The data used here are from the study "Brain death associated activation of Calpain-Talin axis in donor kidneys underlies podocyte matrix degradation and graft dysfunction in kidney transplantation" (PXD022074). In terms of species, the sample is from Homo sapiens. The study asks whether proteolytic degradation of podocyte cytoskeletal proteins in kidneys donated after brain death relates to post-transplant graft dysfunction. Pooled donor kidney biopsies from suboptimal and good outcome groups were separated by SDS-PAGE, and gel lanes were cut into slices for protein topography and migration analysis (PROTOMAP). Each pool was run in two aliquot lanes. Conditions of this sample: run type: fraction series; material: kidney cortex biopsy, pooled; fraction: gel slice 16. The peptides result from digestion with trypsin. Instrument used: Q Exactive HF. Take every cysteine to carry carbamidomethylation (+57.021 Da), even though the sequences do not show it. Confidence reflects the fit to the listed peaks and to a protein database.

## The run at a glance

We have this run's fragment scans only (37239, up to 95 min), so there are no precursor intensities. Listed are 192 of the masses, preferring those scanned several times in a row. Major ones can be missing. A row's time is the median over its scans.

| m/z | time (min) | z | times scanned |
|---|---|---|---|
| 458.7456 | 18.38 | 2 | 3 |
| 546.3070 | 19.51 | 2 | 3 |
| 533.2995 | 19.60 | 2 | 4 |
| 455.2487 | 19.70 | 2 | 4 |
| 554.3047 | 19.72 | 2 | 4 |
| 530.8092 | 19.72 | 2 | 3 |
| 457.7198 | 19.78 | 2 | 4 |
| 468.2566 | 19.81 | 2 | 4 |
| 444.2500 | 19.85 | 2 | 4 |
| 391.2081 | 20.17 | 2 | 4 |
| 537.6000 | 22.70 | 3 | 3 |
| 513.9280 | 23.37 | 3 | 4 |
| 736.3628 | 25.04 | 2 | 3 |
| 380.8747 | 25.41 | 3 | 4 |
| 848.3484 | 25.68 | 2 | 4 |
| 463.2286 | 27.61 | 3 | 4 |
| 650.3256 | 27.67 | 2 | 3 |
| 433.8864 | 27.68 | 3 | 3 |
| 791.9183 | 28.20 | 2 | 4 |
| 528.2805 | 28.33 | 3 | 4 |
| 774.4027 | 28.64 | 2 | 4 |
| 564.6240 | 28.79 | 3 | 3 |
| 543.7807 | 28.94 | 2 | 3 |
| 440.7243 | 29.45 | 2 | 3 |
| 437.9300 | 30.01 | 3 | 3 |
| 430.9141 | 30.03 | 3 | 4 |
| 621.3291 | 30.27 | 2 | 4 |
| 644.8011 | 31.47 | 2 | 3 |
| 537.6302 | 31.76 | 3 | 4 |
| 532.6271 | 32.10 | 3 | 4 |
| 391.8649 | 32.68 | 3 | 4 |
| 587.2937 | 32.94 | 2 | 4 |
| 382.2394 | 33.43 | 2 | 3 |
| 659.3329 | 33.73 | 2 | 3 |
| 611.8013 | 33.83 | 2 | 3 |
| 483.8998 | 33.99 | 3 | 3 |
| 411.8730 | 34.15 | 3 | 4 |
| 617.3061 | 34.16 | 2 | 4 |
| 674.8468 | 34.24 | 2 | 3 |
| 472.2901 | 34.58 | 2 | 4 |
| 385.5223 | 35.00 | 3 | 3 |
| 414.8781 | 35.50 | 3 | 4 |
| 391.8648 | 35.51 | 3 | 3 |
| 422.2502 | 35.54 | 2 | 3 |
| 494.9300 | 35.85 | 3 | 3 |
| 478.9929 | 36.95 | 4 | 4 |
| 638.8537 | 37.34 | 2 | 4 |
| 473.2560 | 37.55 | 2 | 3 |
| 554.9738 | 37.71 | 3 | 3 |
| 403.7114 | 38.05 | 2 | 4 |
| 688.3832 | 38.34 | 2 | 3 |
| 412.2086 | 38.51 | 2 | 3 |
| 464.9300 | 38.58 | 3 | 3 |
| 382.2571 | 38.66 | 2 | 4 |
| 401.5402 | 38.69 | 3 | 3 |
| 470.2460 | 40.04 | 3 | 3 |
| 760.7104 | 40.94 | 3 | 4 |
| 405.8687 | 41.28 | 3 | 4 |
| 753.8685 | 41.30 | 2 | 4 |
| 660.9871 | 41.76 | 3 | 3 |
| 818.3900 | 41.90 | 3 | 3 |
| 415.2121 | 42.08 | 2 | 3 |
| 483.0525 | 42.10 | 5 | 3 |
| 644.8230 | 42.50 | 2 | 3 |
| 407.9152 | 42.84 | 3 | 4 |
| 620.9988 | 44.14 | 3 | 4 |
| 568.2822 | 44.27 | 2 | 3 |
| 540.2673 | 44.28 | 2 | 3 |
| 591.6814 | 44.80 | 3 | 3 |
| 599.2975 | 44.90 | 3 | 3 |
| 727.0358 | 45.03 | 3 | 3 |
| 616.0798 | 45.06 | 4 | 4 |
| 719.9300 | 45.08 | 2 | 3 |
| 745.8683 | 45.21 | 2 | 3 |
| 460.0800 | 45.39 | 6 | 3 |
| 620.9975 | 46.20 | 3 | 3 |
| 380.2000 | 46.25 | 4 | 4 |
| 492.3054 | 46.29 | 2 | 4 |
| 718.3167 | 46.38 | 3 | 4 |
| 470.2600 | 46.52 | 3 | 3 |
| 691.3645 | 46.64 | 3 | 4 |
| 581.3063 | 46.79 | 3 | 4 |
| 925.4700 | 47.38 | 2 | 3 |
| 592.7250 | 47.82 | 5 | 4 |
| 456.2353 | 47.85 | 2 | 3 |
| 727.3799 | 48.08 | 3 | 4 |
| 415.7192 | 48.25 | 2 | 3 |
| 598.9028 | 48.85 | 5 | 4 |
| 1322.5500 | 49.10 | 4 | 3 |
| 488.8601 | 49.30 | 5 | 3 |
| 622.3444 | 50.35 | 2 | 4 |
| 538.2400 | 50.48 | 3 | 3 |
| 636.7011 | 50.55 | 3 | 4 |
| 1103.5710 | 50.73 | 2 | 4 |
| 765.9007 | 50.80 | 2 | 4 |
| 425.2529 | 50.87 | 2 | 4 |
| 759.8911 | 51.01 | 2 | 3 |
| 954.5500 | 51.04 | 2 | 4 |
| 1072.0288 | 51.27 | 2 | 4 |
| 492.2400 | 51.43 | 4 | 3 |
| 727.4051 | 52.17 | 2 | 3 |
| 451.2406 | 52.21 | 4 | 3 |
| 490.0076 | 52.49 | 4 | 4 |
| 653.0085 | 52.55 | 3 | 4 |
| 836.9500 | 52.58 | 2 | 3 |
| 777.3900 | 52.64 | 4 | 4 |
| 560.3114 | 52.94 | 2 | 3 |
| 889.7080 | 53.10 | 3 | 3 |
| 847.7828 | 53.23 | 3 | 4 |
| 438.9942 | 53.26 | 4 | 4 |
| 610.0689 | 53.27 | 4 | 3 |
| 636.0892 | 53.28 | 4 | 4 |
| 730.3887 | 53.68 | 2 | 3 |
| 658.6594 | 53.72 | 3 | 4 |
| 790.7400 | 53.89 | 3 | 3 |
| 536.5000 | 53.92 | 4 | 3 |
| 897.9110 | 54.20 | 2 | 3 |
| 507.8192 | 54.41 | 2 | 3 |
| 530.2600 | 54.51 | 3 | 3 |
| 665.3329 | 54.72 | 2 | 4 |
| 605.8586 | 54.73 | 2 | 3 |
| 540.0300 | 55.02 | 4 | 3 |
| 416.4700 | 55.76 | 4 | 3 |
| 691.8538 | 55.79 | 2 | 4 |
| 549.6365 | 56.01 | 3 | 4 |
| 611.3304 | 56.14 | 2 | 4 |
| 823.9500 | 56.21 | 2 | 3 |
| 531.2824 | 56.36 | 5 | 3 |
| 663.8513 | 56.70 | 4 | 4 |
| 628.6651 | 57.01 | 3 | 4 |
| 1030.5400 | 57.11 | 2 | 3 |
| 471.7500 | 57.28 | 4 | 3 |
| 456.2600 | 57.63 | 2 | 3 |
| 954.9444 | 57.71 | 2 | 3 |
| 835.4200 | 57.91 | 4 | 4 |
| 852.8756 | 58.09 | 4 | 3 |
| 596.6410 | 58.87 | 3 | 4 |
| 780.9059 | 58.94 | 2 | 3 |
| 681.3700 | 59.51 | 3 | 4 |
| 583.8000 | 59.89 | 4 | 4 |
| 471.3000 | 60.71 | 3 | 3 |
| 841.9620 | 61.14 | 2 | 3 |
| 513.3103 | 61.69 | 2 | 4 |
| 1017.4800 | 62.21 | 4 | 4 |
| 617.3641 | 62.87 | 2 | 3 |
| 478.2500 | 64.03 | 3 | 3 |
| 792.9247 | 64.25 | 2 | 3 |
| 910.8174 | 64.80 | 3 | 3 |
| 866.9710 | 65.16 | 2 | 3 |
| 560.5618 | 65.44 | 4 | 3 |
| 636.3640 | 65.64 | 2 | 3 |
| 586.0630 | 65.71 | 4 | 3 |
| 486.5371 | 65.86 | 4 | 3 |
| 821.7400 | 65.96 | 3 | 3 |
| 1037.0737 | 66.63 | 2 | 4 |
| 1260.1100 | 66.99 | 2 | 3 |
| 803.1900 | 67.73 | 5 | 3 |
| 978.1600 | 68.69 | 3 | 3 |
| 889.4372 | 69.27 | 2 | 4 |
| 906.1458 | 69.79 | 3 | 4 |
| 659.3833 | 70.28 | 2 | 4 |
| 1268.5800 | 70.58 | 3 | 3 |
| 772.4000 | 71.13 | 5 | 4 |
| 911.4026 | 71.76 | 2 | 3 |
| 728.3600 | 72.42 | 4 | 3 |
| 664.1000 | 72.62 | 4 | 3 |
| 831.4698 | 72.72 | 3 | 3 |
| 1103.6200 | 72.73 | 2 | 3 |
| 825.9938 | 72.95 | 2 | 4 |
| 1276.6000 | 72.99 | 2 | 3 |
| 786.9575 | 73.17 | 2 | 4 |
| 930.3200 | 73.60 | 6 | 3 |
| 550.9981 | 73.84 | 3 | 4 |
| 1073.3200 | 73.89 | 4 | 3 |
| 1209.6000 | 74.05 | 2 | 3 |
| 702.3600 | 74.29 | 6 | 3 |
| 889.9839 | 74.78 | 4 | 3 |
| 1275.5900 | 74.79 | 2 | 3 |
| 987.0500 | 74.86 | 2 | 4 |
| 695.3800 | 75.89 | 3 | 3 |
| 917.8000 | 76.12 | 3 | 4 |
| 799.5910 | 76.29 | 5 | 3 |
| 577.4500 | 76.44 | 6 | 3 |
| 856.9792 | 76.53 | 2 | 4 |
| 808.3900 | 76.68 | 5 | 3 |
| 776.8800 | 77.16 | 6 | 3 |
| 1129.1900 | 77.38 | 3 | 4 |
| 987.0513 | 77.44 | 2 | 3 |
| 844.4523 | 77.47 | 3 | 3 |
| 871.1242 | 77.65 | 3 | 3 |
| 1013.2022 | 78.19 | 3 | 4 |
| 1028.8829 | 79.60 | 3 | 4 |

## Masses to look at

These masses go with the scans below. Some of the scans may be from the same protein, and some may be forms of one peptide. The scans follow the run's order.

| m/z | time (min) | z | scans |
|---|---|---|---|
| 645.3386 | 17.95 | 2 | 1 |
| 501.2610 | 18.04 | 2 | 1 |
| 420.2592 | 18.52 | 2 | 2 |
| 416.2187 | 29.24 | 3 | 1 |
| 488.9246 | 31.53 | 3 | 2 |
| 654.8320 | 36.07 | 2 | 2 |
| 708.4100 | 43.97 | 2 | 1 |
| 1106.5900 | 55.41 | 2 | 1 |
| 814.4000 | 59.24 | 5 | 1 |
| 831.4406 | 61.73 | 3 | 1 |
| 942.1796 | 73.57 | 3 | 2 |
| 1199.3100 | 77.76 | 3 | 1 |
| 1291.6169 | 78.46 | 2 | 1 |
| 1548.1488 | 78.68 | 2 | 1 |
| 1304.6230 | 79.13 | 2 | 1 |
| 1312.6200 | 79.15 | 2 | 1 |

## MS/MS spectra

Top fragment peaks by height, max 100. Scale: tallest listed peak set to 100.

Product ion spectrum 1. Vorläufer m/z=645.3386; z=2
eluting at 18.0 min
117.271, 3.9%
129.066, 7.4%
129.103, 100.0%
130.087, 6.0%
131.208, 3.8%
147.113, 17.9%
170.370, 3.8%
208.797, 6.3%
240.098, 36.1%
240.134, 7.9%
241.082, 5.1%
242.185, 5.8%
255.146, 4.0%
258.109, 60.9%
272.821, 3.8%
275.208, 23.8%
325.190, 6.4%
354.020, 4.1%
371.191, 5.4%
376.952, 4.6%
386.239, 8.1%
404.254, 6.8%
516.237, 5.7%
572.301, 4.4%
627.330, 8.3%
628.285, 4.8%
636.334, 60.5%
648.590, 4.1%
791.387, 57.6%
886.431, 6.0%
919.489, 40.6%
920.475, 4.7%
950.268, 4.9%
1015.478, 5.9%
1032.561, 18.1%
Assignment: EQIKGGTGDEKK [confident, 99%]
From: Aminoacyl tRNA synthase complex-interacting multifunctional protein 1 (AIMP1, Q12904)
Explained peaks: 147.113: y(1); 275.208: y(2); 404.254: y(3); 791.387: y(8); 919.489: y(9); 1032.561: y(10); 258.109: b(2); 371.191: b(3); 886.431: b(9); 1015.478: b(10); 129.103: y(1)-H2O; 130.087: y(1)-NH3; 386.239: y(3)-H2O; 572.301: y(11)-NH3++; 240.098: b(2)-H2O; 241.082: b(2)-NH3; 636.334: precursor-H2O++; 242.185: internal IK

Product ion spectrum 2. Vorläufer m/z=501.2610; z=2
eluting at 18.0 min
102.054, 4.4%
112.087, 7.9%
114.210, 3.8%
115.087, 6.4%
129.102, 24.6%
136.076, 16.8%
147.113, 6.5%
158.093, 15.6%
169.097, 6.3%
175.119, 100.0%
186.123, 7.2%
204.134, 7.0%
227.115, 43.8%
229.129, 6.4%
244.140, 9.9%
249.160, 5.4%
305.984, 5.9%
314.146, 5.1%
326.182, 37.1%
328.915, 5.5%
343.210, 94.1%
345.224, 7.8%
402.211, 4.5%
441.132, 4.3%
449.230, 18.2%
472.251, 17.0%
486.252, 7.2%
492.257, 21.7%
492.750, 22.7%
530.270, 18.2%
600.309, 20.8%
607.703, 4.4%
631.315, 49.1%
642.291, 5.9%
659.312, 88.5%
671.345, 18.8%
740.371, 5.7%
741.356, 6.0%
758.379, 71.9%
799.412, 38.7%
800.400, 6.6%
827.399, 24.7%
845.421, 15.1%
Assignment: SRSAQEPAR [confident, 99%]
From: DnaJ homolog subfamily B member 1 (DNAJB1, P25685)
Explained peaks: 175.119: y(1); 343.210: y(3); 472.251: y(4); 600.309: y(5); 671.345: y(6); 758.379: y(7); 244.140: b(2); 402.211: b(4); 530.270: b(5); 659.312: b(6); 827.399: b(8); 158.093: y(1)-NH3; 229.129: y(2)-NH3; 326.182: y(3)-NH3; 740.371: y(7)-H2O; 741.356: y(7)-NH3; 449.230: y(8)-NH3++; 227.115: b(2)-NH3; 314.146: b(3)-NH3; 642.291: b(6)-NH3; 631.315: a(6); 492.257: precursor-H2O++; 492.750: precursor-NH3++; 169.097: internal PA; 102.054: E immonium; 112.087: R-NH3 immonium

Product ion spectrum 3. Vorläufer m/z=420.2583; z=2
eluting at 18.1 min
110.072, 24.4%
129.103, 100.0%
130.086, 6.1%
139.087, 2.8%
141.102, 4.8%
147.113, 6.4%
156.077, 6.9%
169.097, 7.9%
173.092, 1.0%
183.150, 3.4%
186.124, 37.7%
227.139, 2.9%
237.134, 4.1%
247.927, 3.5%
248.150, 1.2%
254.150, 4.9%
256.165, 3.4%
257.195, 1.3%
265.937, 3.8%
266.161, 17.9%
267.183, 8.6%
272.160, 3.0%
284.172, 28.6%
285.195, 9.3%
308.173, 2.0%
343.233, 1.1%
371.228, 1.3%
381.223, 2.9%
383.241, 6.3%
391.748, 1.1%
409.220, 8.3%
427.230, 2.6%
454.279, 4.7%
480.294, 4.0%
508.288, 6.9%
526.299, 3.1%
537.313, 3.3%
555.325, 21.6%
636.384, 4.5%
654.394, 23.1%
Assignment: GKVTAVHK [confident, 99%]
From: Isocitrate dehydrogenase [NAD] subunit beta, mitochondrial (IDH3B, O43837)
Explained peaks: 147.113: y(1); 284.172: y(2); 383.241: y(3); 454.279: y(4); 555.325: y(5); 654.394: y(6); 391.748: y(7)++; 186.124: b(2); 285.195: b(3); 129.103: y(1)-H2O; 130.086: y(1)-NH3; 266.161: y(2)-H2O; 537.313: y(5)-H2O; 636.384: y(6)-H2O; 169.097: b(2)-NH3; 267.183: b(3)-H2O; 257.195: a(3); 173.092: internal TA; 237.134: internal VH; 254.150: internal VTA-H2O; 272.160: internal VTA; 308.173: internal AVH; 371.228: internal VTAV; 409.220: internal TAVH; 110.072: H immonium

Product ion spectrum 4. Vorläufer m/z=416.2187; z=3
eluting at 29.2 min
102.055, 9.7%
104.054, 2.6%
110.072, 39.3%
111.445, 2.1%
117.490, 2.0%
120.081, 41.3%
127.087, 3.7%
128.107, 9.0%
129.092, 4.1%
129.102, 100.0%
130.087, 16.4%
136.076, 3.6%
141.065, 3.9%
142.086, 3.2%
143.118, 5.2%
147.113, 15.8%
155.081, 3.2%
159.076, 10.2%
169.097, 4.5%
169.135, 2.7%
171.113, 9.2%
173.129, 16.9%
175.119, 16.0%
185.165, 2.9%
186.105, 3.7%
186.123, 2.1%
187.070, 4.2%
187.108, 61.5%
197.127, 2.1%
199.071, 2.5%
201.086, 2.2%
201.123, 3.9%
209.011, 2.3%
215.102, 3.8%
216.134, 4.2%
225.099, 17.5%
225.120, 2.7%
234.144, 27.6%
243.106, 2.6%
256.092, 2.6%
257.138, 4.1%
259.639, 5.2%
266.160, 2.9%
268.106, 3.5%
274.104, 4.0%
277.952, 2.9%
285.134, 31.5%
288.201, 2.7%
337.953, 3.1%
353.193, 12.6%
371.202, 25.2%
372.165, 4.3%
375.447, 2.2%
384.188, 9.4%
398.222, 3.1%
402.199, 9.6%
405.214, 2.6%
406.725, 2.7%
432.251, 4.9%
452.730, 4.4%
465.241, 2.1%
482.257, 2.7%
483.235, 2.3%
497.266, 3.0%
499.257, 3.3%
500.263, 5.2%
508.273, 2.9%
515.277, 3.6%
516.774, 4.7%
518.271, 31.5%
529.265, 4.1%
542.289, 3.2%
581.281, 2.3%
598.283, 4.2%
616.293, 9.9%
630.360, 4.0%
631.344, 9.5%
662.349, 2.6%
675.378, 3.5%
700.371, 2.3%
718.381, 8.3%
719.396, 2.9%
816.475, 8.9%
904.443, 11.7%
Assignment: DVKGESLFHSK [confident, 99%]
From: Epithelial cell adhesion molecule (EPCAM, P16422)
Explained peaks: 147.113: y(1); 234.144: y(2); 371.202: y(3); 186.105: y(3)++; 518.271: y(4); 259.639: y(4)++; 631.344: y(5); 718.381: y(6); 904.443: y(8); 452.730: y(8)++; 516.774: y(9)++; 215.102: b(2); 529.265: b(5); 616.293: b(6); 129.102: y(1)-H2O; 130.087: y(1)-NH3; 216.134: y(2)-H2O; 353.193: y(3)-H2O; 500.263: y(4)-H2O; 700.371: y(6)-H2O; 598.283: b(6)-H2O; 187.108: a(2); 159.076: internal GE-CO; 173.129: internal SL-CO; 186.123: internal KG; 187.070: internal GE; 201.123: internal SL; 225.099: internal HS; 256.092: internal GES-H2O; 257.138: internal FH-CO; 274.104: internal GES; 285.134: internal FH; 372.165: internal FHS; 402.199: internal KGES; 102.055: E immonium; 110.072: H immonium; 120.081: F immonium

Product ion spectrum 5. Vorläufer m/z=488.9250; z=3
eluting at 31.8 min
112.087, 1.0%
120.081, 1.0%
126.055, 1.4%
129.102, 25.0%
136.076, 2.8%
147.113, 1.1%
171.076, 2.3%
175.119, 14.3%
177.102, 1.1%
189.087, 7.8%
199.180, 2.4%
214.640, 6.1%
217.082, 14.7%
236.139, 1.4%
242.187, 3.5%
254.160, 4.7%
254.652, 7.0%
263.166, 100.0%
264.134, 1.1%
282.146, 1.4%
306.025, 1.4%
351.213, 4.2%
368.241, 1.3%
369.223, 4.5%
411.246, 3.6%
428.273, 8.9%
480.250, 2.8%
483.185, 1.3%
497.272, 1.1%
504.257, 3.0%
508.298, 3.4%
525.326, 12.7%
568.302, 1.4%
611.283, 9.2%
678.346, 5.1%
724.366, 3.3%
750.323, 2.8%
Assignment: SEIKGFYDPPRR [confident, 99%]
From: Heterogeneous nuclear ribonucleoprotein H3 (HNRNPH3, P31942)
Explained peaks: 175.119: y(1); 428.273: y(3); 214.640: y(3)++; 525.326: y(4); 263.166: y(4)++; 504.257: y(8)++; 568.302: y(9)++; 217.082: b(2); 411.246: y(3)-NH3; 508.298: y(4)-NH3; 254.652: y(4)-NH3++; 497.272: b(5)-H2O; 189.087: a(2); 242.187: internal IK; 254.160: internal PR; 351.213: internal PPR; 483.185: internal GFYD; 112.087: R-NH3 immonium; 120.081: F immonium; 136.076: Y immonium

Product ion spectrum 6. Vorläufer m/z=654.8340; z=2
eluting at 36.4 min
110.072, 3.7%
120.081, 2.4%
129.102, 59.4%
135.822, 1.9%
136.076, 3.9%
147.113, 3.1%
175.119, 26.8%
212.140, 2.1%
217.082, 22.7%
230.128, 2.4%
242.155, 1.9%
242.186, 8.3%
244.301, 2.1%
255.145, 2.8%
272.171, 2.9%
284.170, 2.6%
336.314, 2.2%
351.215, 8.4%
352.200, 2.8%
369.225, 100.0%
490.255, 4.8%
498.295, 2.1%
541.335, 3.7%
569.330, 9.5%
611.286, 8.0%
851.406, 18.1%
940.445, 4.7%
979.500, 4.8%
Against scan 5, this peptide measures about 156.10 Da lighter. The peaks in common include scan 5's b(2) and y(1). Shifted by that mass, divided by the ion's charge: scan 5's y(3) to 272.171 (y(2) here), y(4) to 369.225 (y(3) here), y(9)++ to 490.255 (y(8)++ here).
Assignment: SEIKGFYDPPR [confident, 99%]
From: Heterogeneous nuclear ribonucleoprotein H3 (HNRNPH3, P31942)
Explained peaks: 175.119: y(1); 272.171: y(2); 369.225: y(3); 851.406: y(7); 979.500: y(8); 490.255: y(8)++; 217.082: b(2); 940.445: b(8); 255.145: y(2)-NH3; 351.215: y(3)-H2O; 352.200: y(3)-NH3; 242.186: internal IK; 120.081: F immonium; 136.076: Y immonium

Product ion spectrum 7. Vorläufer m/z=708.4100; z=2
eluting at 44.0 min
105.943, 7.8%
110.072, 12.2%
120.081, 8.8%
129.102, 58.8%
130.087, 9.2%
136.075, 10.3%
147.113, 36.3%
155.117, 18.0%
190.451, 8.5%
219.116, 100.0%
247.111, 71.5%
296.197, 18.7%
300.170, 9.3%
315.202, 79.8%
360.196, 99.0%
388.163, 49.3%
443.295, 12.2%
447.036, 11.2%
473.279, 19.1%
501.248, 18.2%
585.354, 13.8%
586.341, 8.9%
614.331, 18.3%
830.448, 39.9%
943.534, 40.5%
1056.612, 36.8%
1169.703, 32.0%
Assignment: M[Oxidation]VILLCNLKPAK [confident, 99%]
From: Aminoacyl tRNA synthase complex-interacting multifunctional protein 1 (AIMP1, Q12904)
Explained peaks: 147.113: y(1); 315.202: y(3); 443.295: y(4); 830.448: y(7); 943.534: y(8); 1056.612: y(9); 1169.703: y(10); 585.354: y(10)++; 247.111: b(2); 360.196: b(3); 473.279: b(4); 129.102: y(1)-H2O; 130.087: y(1)-NH3; 296.197: b(3)-CH4SO; 219.116: a(2); 388.163: internal LCN; 501.248: internal LLCN

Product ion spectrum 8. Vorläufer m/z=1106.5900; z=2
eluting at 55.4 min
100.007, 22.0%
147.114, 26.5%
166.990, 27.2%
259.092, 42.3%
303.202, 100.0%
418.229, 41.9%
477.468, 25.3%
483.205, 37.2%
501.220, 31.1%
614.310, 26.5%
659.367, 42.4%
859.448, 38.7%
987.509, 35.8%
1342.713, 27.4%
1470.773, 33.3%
Assignment: EIEELKQELIQAEIQN[Deamidated]GVK [confident, 98%]
From: Aminoacyl tRNA synthase complex-interacting multifunctional protein 1 (AIMP1, Q12904)
Explained peaks: 147.114: y(1); 303.202: y(3); 418.229: y(4); 659.367: y(6); 859.448: y(8); 987.509: y(9); 1342.713: y(12); 1470.773: y(13); 501.220: b(4); 614.310: b(5); 483.205: b(4)-H2O; 259.092: internal EE

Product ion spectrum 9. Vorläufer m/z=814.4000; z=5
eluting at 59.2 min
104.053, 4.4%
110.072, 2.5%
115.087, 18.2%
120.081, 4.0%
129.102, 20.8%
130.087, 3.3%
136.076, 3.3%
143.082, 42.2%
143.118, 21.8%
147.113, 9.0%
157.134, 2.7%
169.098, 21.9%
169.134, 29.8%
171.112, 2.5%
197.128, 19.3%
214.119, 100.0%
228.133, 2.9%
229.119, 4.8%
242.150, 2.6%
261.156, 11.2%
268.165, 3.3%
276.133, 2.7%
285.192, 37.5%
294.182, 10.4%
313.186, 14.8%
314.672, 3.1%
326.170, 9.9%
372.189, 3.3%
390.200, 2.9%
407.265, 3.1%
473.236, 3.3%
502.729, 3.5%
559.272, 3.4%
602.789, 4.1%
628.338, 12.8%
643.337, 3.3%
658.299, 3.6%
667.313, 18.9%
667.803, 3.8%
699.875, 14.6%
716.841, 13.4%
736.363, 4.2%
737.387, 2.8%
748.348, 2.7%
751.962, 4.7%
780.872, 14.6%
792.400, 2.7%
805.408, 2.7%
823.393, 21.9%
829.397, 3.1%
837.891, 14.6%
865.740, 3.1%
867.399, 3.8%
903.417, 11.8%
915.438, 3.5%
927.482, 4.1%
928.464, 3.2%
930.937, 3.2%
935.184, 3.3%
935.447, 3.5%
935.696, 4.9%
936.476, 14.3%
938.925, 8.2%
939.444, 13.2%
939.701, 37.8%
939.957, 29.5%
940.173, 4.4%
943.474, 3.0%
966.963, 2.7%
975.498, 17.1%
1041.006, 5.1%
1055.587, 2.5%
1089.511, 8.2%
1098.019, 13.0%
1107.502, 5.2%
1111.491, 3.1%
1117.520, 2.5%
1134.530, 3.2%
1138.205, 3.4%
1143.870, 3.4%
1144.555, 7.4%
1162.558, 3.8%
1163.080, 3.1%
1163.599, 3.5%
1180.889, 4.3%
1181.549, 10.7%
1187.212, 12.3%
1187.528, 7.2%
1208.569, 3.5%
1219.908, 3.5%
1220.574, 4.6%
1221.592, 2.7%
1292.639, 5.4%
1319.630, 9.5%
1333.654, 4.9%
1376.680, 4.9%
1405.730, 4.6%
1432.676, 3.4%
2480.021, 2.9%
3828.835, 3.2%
Assignment: AAAVPVEFQEHHLSEVQNMASEEKLEQVLSSMKENK selected as M+1 [doubtful, 35%] or AAAVPVEFQEHHLSEVQN[Deamidated]MASEEKLEQVLSSMKENK [doubtful, 25%] or AAAVPVEFQEHHLSEVQ[Deamidated]NMASEEKLEQVLSSMKENK [doubtful, 15%] or AAAVPVEFQ[Deamidated]EHHLSEVQNMASEEKLEQVLSSMKENK [doubtful, 10%]
From: Isocitrate dehydrogenase [NAD] subunit beta, mitochondrial (IDH3B, O43837)
Explained peaks for the first candidate: 147.113: y(1); 261.156: y(2); 390.200: y(3); 736.363: y(6); 823.393: y(7); 936.476: y(8); 1163.599: y(10); 1292.639: y(11); 1405.730: y(12); 975.498: y(17)++; 1041.006: y(18)++; 1098.019: y(19)++; 1319.630: y(23)++; 1143.870: y(29)+++; 1219.908: y(31)+++; 143.082: b(2); 214.119: b(3); 313.186: b(4); 129.102: y(1)-H2O; 130.087: y(1)-NH3; 372.189: y(3)-H2O; 1089.511: y(19)-NH3++; 1162.558: b(11)-NH3; 928.464: b(17)-NH3++; 115.087: a(2); 285.192: a(4); 242.150: internal AAV; 268.165: internal AVP; 326.170: internal PVE; 473.236: internal PVEF; 104.053: M immonium; 110.072: H immonium; 120.081: F immonium

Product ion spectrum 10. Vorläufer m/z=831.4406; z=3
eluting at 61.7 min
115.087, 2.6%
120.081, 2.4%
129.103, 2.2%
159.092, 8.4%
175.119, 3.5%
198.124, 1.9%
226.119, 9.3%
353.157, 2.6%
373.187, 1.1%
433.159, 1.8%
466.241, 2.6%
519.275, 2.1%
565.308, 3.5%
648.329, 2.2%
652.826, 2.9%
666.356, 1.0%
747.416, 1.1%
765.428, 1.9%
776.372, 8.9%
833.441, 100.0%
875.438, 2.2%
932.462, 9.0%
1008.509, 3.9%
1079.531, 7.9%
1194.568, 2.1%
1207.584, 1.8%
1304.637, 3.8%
Assignment: unassigned

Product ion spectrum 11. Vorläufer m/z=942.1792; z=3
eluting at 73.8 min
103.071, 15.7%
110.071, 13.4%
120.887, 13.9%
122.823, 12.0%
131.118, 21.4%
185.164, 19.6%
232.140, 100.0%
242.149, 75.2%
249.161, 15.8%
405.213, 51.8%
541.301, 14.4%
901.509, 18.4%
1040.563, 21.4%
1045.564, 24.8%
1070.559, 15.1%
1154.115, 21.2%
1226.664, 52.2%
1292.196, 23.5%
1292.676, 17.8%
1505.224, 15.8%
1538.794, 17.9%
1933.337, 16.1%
Assignment: LQYLIDLGRVDPSQPIDLTQLVN[Deamidated]GR [fairly confident, 90%]
From: Large ribosomal subunit protein uL15m (MRPL15, Q9P015)
Explained peaks: 232.140: y(2); 901.509: y(8); 1226.664: y(11); 1154.115: y(21)++; 1292.196: y(23)++; 242.149: b(2); 405.213: b(3)

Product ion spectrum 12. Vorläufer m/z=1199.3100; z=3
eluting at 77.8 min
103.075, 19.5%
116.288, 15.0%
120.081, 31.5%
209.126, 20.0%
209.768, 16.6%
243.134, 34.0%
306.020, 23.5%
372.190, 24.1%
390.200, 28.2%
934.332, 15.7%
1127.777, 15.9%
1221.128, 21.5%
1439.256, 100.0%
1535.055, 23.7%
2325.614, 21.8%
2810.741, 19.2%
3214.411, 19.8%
Assignment: EIFLSQPILLELEAPLKICGDIHGQYTDLLR selected as M+1 [tentative, 50%] or EIFLSQ[Deamidated]PILLELEAPLKICGDIHGQYTDLLR [doubtful, 5%]
From: Serine/threonine-protein phosphatase PP1-beta catalytic subunit (PPP1CB, P62140), if the peptide is right
Explained peaks for the first candidate: 1221.128: y(21)++; 1439.256: y(25)++; 243.134: b(2); 390.200: b(3); 372.190: b(3)-H2O; 120.081: F immonium

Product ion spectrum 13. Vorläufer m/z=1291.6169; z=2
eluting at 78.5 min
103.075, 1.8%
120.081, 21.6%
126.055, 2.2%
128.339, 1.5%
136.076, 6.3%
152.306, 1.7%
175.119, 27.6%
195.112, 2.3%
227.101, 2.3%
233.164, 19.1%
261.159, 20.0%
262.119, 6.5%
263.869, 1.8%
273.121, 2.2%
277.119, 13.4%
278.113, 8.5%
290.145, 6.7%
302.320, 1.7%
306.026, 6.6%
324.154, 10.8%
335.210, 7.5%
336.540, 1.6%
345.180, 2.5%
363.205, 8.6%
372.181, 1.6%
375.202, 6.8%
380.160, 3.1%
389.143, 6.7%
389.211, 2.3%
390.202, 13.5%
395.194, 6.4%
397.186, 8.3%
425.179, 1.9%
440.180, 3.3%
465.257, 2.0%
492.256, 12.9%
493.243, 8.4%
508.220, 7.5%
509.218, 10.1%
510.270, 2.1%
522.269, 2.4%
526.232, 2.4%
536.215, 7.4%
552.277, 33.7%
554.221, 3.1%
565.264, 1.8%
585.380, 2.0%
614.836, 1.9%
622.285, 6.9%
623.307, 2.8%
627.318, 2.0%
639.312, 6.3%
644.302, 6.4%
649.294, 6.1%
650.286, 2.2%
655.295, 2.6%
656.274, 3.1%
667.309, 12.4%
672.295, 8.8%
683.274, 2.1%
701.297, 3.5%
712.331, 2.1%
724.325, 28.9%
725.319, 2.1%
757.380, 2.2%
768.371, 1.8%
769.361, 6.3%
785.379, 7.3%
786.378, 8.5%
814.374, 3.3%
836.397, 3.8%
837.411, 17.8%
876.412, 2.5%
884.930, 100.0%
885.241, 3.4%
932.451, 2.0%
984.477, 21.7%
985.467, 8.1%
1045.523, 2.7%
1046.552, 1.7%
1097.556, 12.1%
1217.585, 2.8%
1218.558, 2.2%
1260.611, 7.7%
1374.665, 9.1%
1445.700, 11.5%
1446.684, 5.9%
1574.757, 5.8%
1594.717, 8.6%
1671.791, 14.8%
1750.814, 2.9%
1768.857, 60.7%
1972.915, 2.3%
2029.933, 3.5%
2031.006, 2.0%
Assignment: LFEYGGFPPEANYLFLGDYVDR [confident, 99%]
From: Serine/threonine-protein phosphatase PP1-beta catalytic subunit (PPP1CB, P62140)
Explained peaks: 175.119: y(1); 290.145: y(2); 389.211: y(3); 552.277: y(4); 724.325: y(6); 837.411: y(7); 984.477: y(8); 1097.556: y(9); 1260.611: y(10); 1374.665: y(11); 1445.700: y(12); 1574.757: y(13); 1671.791: y(14); 836.397: y(14)++; 1768.857: y(15); 884.930: y(15)++; 1972.915: y(17); 2029.933: y(18); 261.159: b(2); 390.202: b(3); 667.309: b(6); 814.374: b(7); 273.121: y(2)-NH3; 372.181: y(3)-NH3; 650.286: y(5)-NH3; 1750.814: y(15)-H2O; 876.412: y(15)-NH3++; 649.294: b(6)-H2O; 233.164: a(2); 639.312: a(6); 786.378: a(7); 195.112: internal PP; 227.101: internal PE; 262.119: internal GGF; 277.119: internal FE; 278.113: internal NY; 324.154: internal PPE; 395.194: internal PPEA; 425.179: internal YGGF; 440.180: internal FEY; 672.295: internal PPEANY; 120.081: F immonium; 136.076: Y immonium

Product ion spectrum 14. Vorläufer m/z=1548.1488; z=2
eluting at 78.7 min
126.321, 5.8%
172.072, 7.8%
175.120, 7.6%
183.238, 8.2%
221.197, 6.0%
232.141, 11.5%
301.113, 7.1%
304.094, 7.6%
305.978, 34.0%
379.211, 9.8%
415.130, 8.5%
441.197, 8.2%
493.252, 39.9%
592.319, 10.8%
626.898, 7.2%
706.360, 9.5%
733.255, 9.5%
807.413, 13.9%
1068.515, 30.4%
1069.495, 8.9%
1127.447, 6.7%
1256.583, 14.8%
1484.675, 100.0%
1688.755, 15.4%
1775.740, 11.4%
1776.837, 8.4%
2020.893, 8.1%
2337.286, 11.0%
Assignment: NGEEGMDIDDPFSGFPMGMGGFTNVNFGR [confident, 99%]
From: DnaJ homolog subfamily B member 1 (DNAJB1, P25685)
Explained peaks: 175.120: y(1); 232.141: y(2); 379.211: y(3); 493.252: y(4); 592.319: y(5); 706.360: y(6); 807.413: y(7); 1068.515: y(10); 1256.583: y(12); 1484.675: y(14); 1688.755: y(16); 172.072: b(2); 301.113: b(3); 733.255: b(7); 304.094: internal GMD; 441.197: internal IDDP

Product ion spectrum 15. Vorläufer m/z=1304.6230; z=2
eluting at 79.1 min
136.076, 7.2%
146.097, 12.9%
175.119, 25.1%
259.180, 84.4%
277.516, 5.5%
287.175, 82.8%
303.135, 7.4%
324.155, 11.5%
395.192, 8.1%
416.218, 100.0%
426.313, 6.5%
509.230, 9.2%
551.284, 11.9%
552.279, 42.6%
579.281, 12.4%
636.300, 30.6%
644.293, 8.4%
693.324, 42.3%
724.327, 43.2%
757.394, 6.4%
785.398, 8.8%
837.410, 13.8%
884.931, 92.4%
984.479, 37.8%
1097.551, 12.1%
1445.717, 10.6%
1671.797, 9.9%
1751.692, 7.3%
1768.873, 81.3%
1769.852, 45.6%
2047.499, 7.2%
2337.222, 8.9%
Compared with scan 13, the neutral mass is about 26.01 Da heavier. Shared peaks include scan 13's y(1), y(4), y(6), y(7), y(8), y(12), y(14) and y(15)++. Moved by the same mass: that scan's b(2) to 287.175, b(3) to 416.218, b(6) to 693.324.
Assignment: [Delta:H(2)C(2)]-LFEYGGFPPEANYLFLGDYVDR [fairly confident, 90%]
From: Serine/threonine-protein phosphatase PP1-beta catalytic subunit (PPP1CB, P62140)
Explained peaks: 175.119: y(1); 552.279: y(4); 724.327: y(6); 837.410: y(7); 984.479: y(8); 1445.717: y(12); 1671.797: y(14); 884.931: y(15)++; 287.175: b(2); 416.218: b(3); 579.281: b(4); 636.300: b(5); 693.324: b(6); 259.180: a(2); 551.284: a(4); 324.155: internal PPE; 395.192: internal PPEA; 136.076: Y immonium

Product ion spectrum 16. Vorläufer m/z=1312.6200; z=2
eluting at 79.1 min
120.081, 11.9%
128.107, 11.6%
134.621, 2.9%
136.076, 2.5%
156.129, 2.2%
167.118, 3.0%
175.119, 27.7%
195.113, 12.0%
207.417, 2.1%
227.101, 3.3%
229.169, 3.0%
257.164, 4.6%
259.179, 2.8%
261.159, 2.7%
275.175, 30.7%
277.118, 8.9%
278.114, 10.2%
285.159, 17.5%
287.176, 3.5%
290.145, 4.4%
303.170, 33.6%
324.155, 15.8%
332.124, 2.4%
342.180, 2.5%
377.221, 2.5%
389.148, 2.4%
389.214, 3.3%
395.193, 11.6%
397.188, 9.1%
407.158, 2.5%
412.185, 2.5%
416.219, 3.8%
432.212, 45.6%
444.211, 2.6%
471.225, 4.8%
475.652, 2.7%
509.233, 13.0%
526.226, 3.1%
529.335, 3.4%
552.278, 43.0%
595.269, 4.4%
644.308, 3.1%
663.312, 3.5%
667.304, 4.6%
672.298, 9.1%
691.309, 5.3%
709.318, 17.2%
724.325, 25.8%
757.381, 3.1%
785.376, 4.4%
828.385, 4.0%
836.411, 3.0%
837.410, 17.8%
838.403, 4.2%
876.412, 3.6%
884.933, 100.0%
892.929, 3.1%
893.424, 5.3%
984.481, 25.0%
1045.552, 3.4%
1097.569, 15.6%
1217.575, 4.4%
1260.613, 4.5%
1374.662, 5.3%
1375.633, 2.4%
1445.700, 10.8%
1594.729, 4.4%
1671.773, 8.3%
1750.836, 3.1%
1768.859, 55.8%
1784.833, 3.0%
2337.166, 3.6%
Relative to scan 13, this peptide measures about 42.01 Da heavier. The peaks in common include that scan's y(9), y(10), y(11), y(12), y(14), y(14)++, y(15) and y(15)++. Moved by the same mass: that scan's b(2) to 303.170, b(3) to 432.212, b(6) to 709.318.
Assignment: [Acetyl]-LFEYGGFPPEANYLFLGDYVDR [fairly confident, 85%]
From: Serine/threonine-protein phosphatase PP1-beta catalytic subunit (PPP1CB, P62140)
Explained peaks: 175.119: y(1); 290.145: y(2); 389.214: y(3); 552.278: y(4); 667.304: y(5); 724.325: y(6); 837.410: y(7); 984.481: y(8); 1097.569: y(9); 1260.613: y(10); 1374.662: y(11); 1445.700: y(12); 1671.773: y(14); 836.411: y(14)++; 1768.859: y(15); 884.933: y(15)++; 303.170: b(2); 432.212: b(3); 595.269: b(4); 709.318: b(6); 1750.836: y(15)-H2O; 876.412: y(15)-NH3++; 285.159: b(2)-H2O; 691.309: b(6)-H2O; 128.107: a(1); 275.175: a(2); 167.118: internal PP-CO; 195.113: internal PP; 227.101: internal PE; 261.159: internal LF; 277.118: internal FE; 278.114: internal NY; 324.155: internal PPE; 342.180: internal FPP; 395.193: internal PPEA; 407.158: internal EYGG; 412.185: internal PEAN; 471.225: internal FPPE; 509.233: internal PPEAN; 672.298: internal PPEANY; 120.081: F immonium; 136.076: Y immonium

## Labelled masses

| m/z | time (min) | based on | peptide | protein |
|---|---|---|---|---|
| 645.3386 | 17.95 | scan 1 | EQIKGGTGDEKK | AIMP1 |
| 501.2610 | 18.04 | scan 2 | SRSAQEPAR | DNAJB1 |
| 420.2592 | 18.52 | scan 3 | GKVTAVHK | IDH3B |
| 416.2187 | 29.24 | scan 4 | DVKGESLFHSK | EPCAM |
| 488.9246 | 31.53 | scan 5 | SEIKGFYDPPRR | HNRNPH3 |
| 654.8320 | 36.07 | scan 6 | SEIKGFYDPPR | HNRNPH3 |
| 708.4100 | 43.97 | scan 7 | M[Oxidation]VILLCNLKPAK | AIMP1 |
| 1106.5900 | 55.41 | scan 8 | EIEELKQELIQAEIQN[Deamidated]GVK | AIMP1 |
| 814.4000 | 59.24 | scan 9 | AAAVPVEFQEHHLSEVQNMASEEKLEQVLSSMKENK selected as M+1 (modification uncertain) | IDH3B |
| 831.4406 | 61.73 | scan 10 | unknown | - |
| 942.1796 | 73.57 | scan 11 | LQYLIDLGRVDPSQPIDLTQLVN[Deamidated]GR | MRPL15 |
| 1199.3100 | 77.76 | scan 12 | EIFLSQPILLELEAPLKICGDIHGQYTDLLR selected as M+1 (uncertain) | PPP1CB, if the peptide is right |
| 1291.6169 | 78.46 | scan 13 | LFEYGGFPPEANYLFLGDYVDR | PPP1CB |
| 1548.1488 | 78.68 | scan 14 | NGEEGMDIDDPFSGFPMGMGGFTNVNFGR | DNAJB1 |
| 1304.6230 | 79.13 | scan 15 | [Delta:H(2)C(2)]-LFEYGGFPPEANYLFLGDYVDR | PPP1CB |
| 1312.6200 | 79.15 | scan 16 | [Acetyl]-LFEYGGFPPEANYLFLGDYVDR | PPP1CB |

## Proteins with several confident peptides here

- Scans 1, 7 and 8: 3 peptides of Aminoacyl tRNA synthase complex-interacting multifunctional protein 1 (AIMP1, Q12904). These scans cover residues 58-76, 111-122 and 206-217 of its 312 residues.
- Scans 2 and 14: 2 peptides of DnaJ homolog subfamily B member 1 (DNAJB1, P25685). These scans cover residues 120-157 of its 340 residues.
- Scans 3 and 9: 2 peptides of Isocitrate dehydrogenase [NAD] subunit beta, mitochondrial (IDH3B, O43837). These scans cover residues 73-108 and 211-218 of its 385 residues.
- Scans 5 and 6: 2 peptides of Heterogeneous nuclear ribonucleoprotein H3 (HNRNPH3, P31942). These scans cover residues 94-105 of its 346 residues.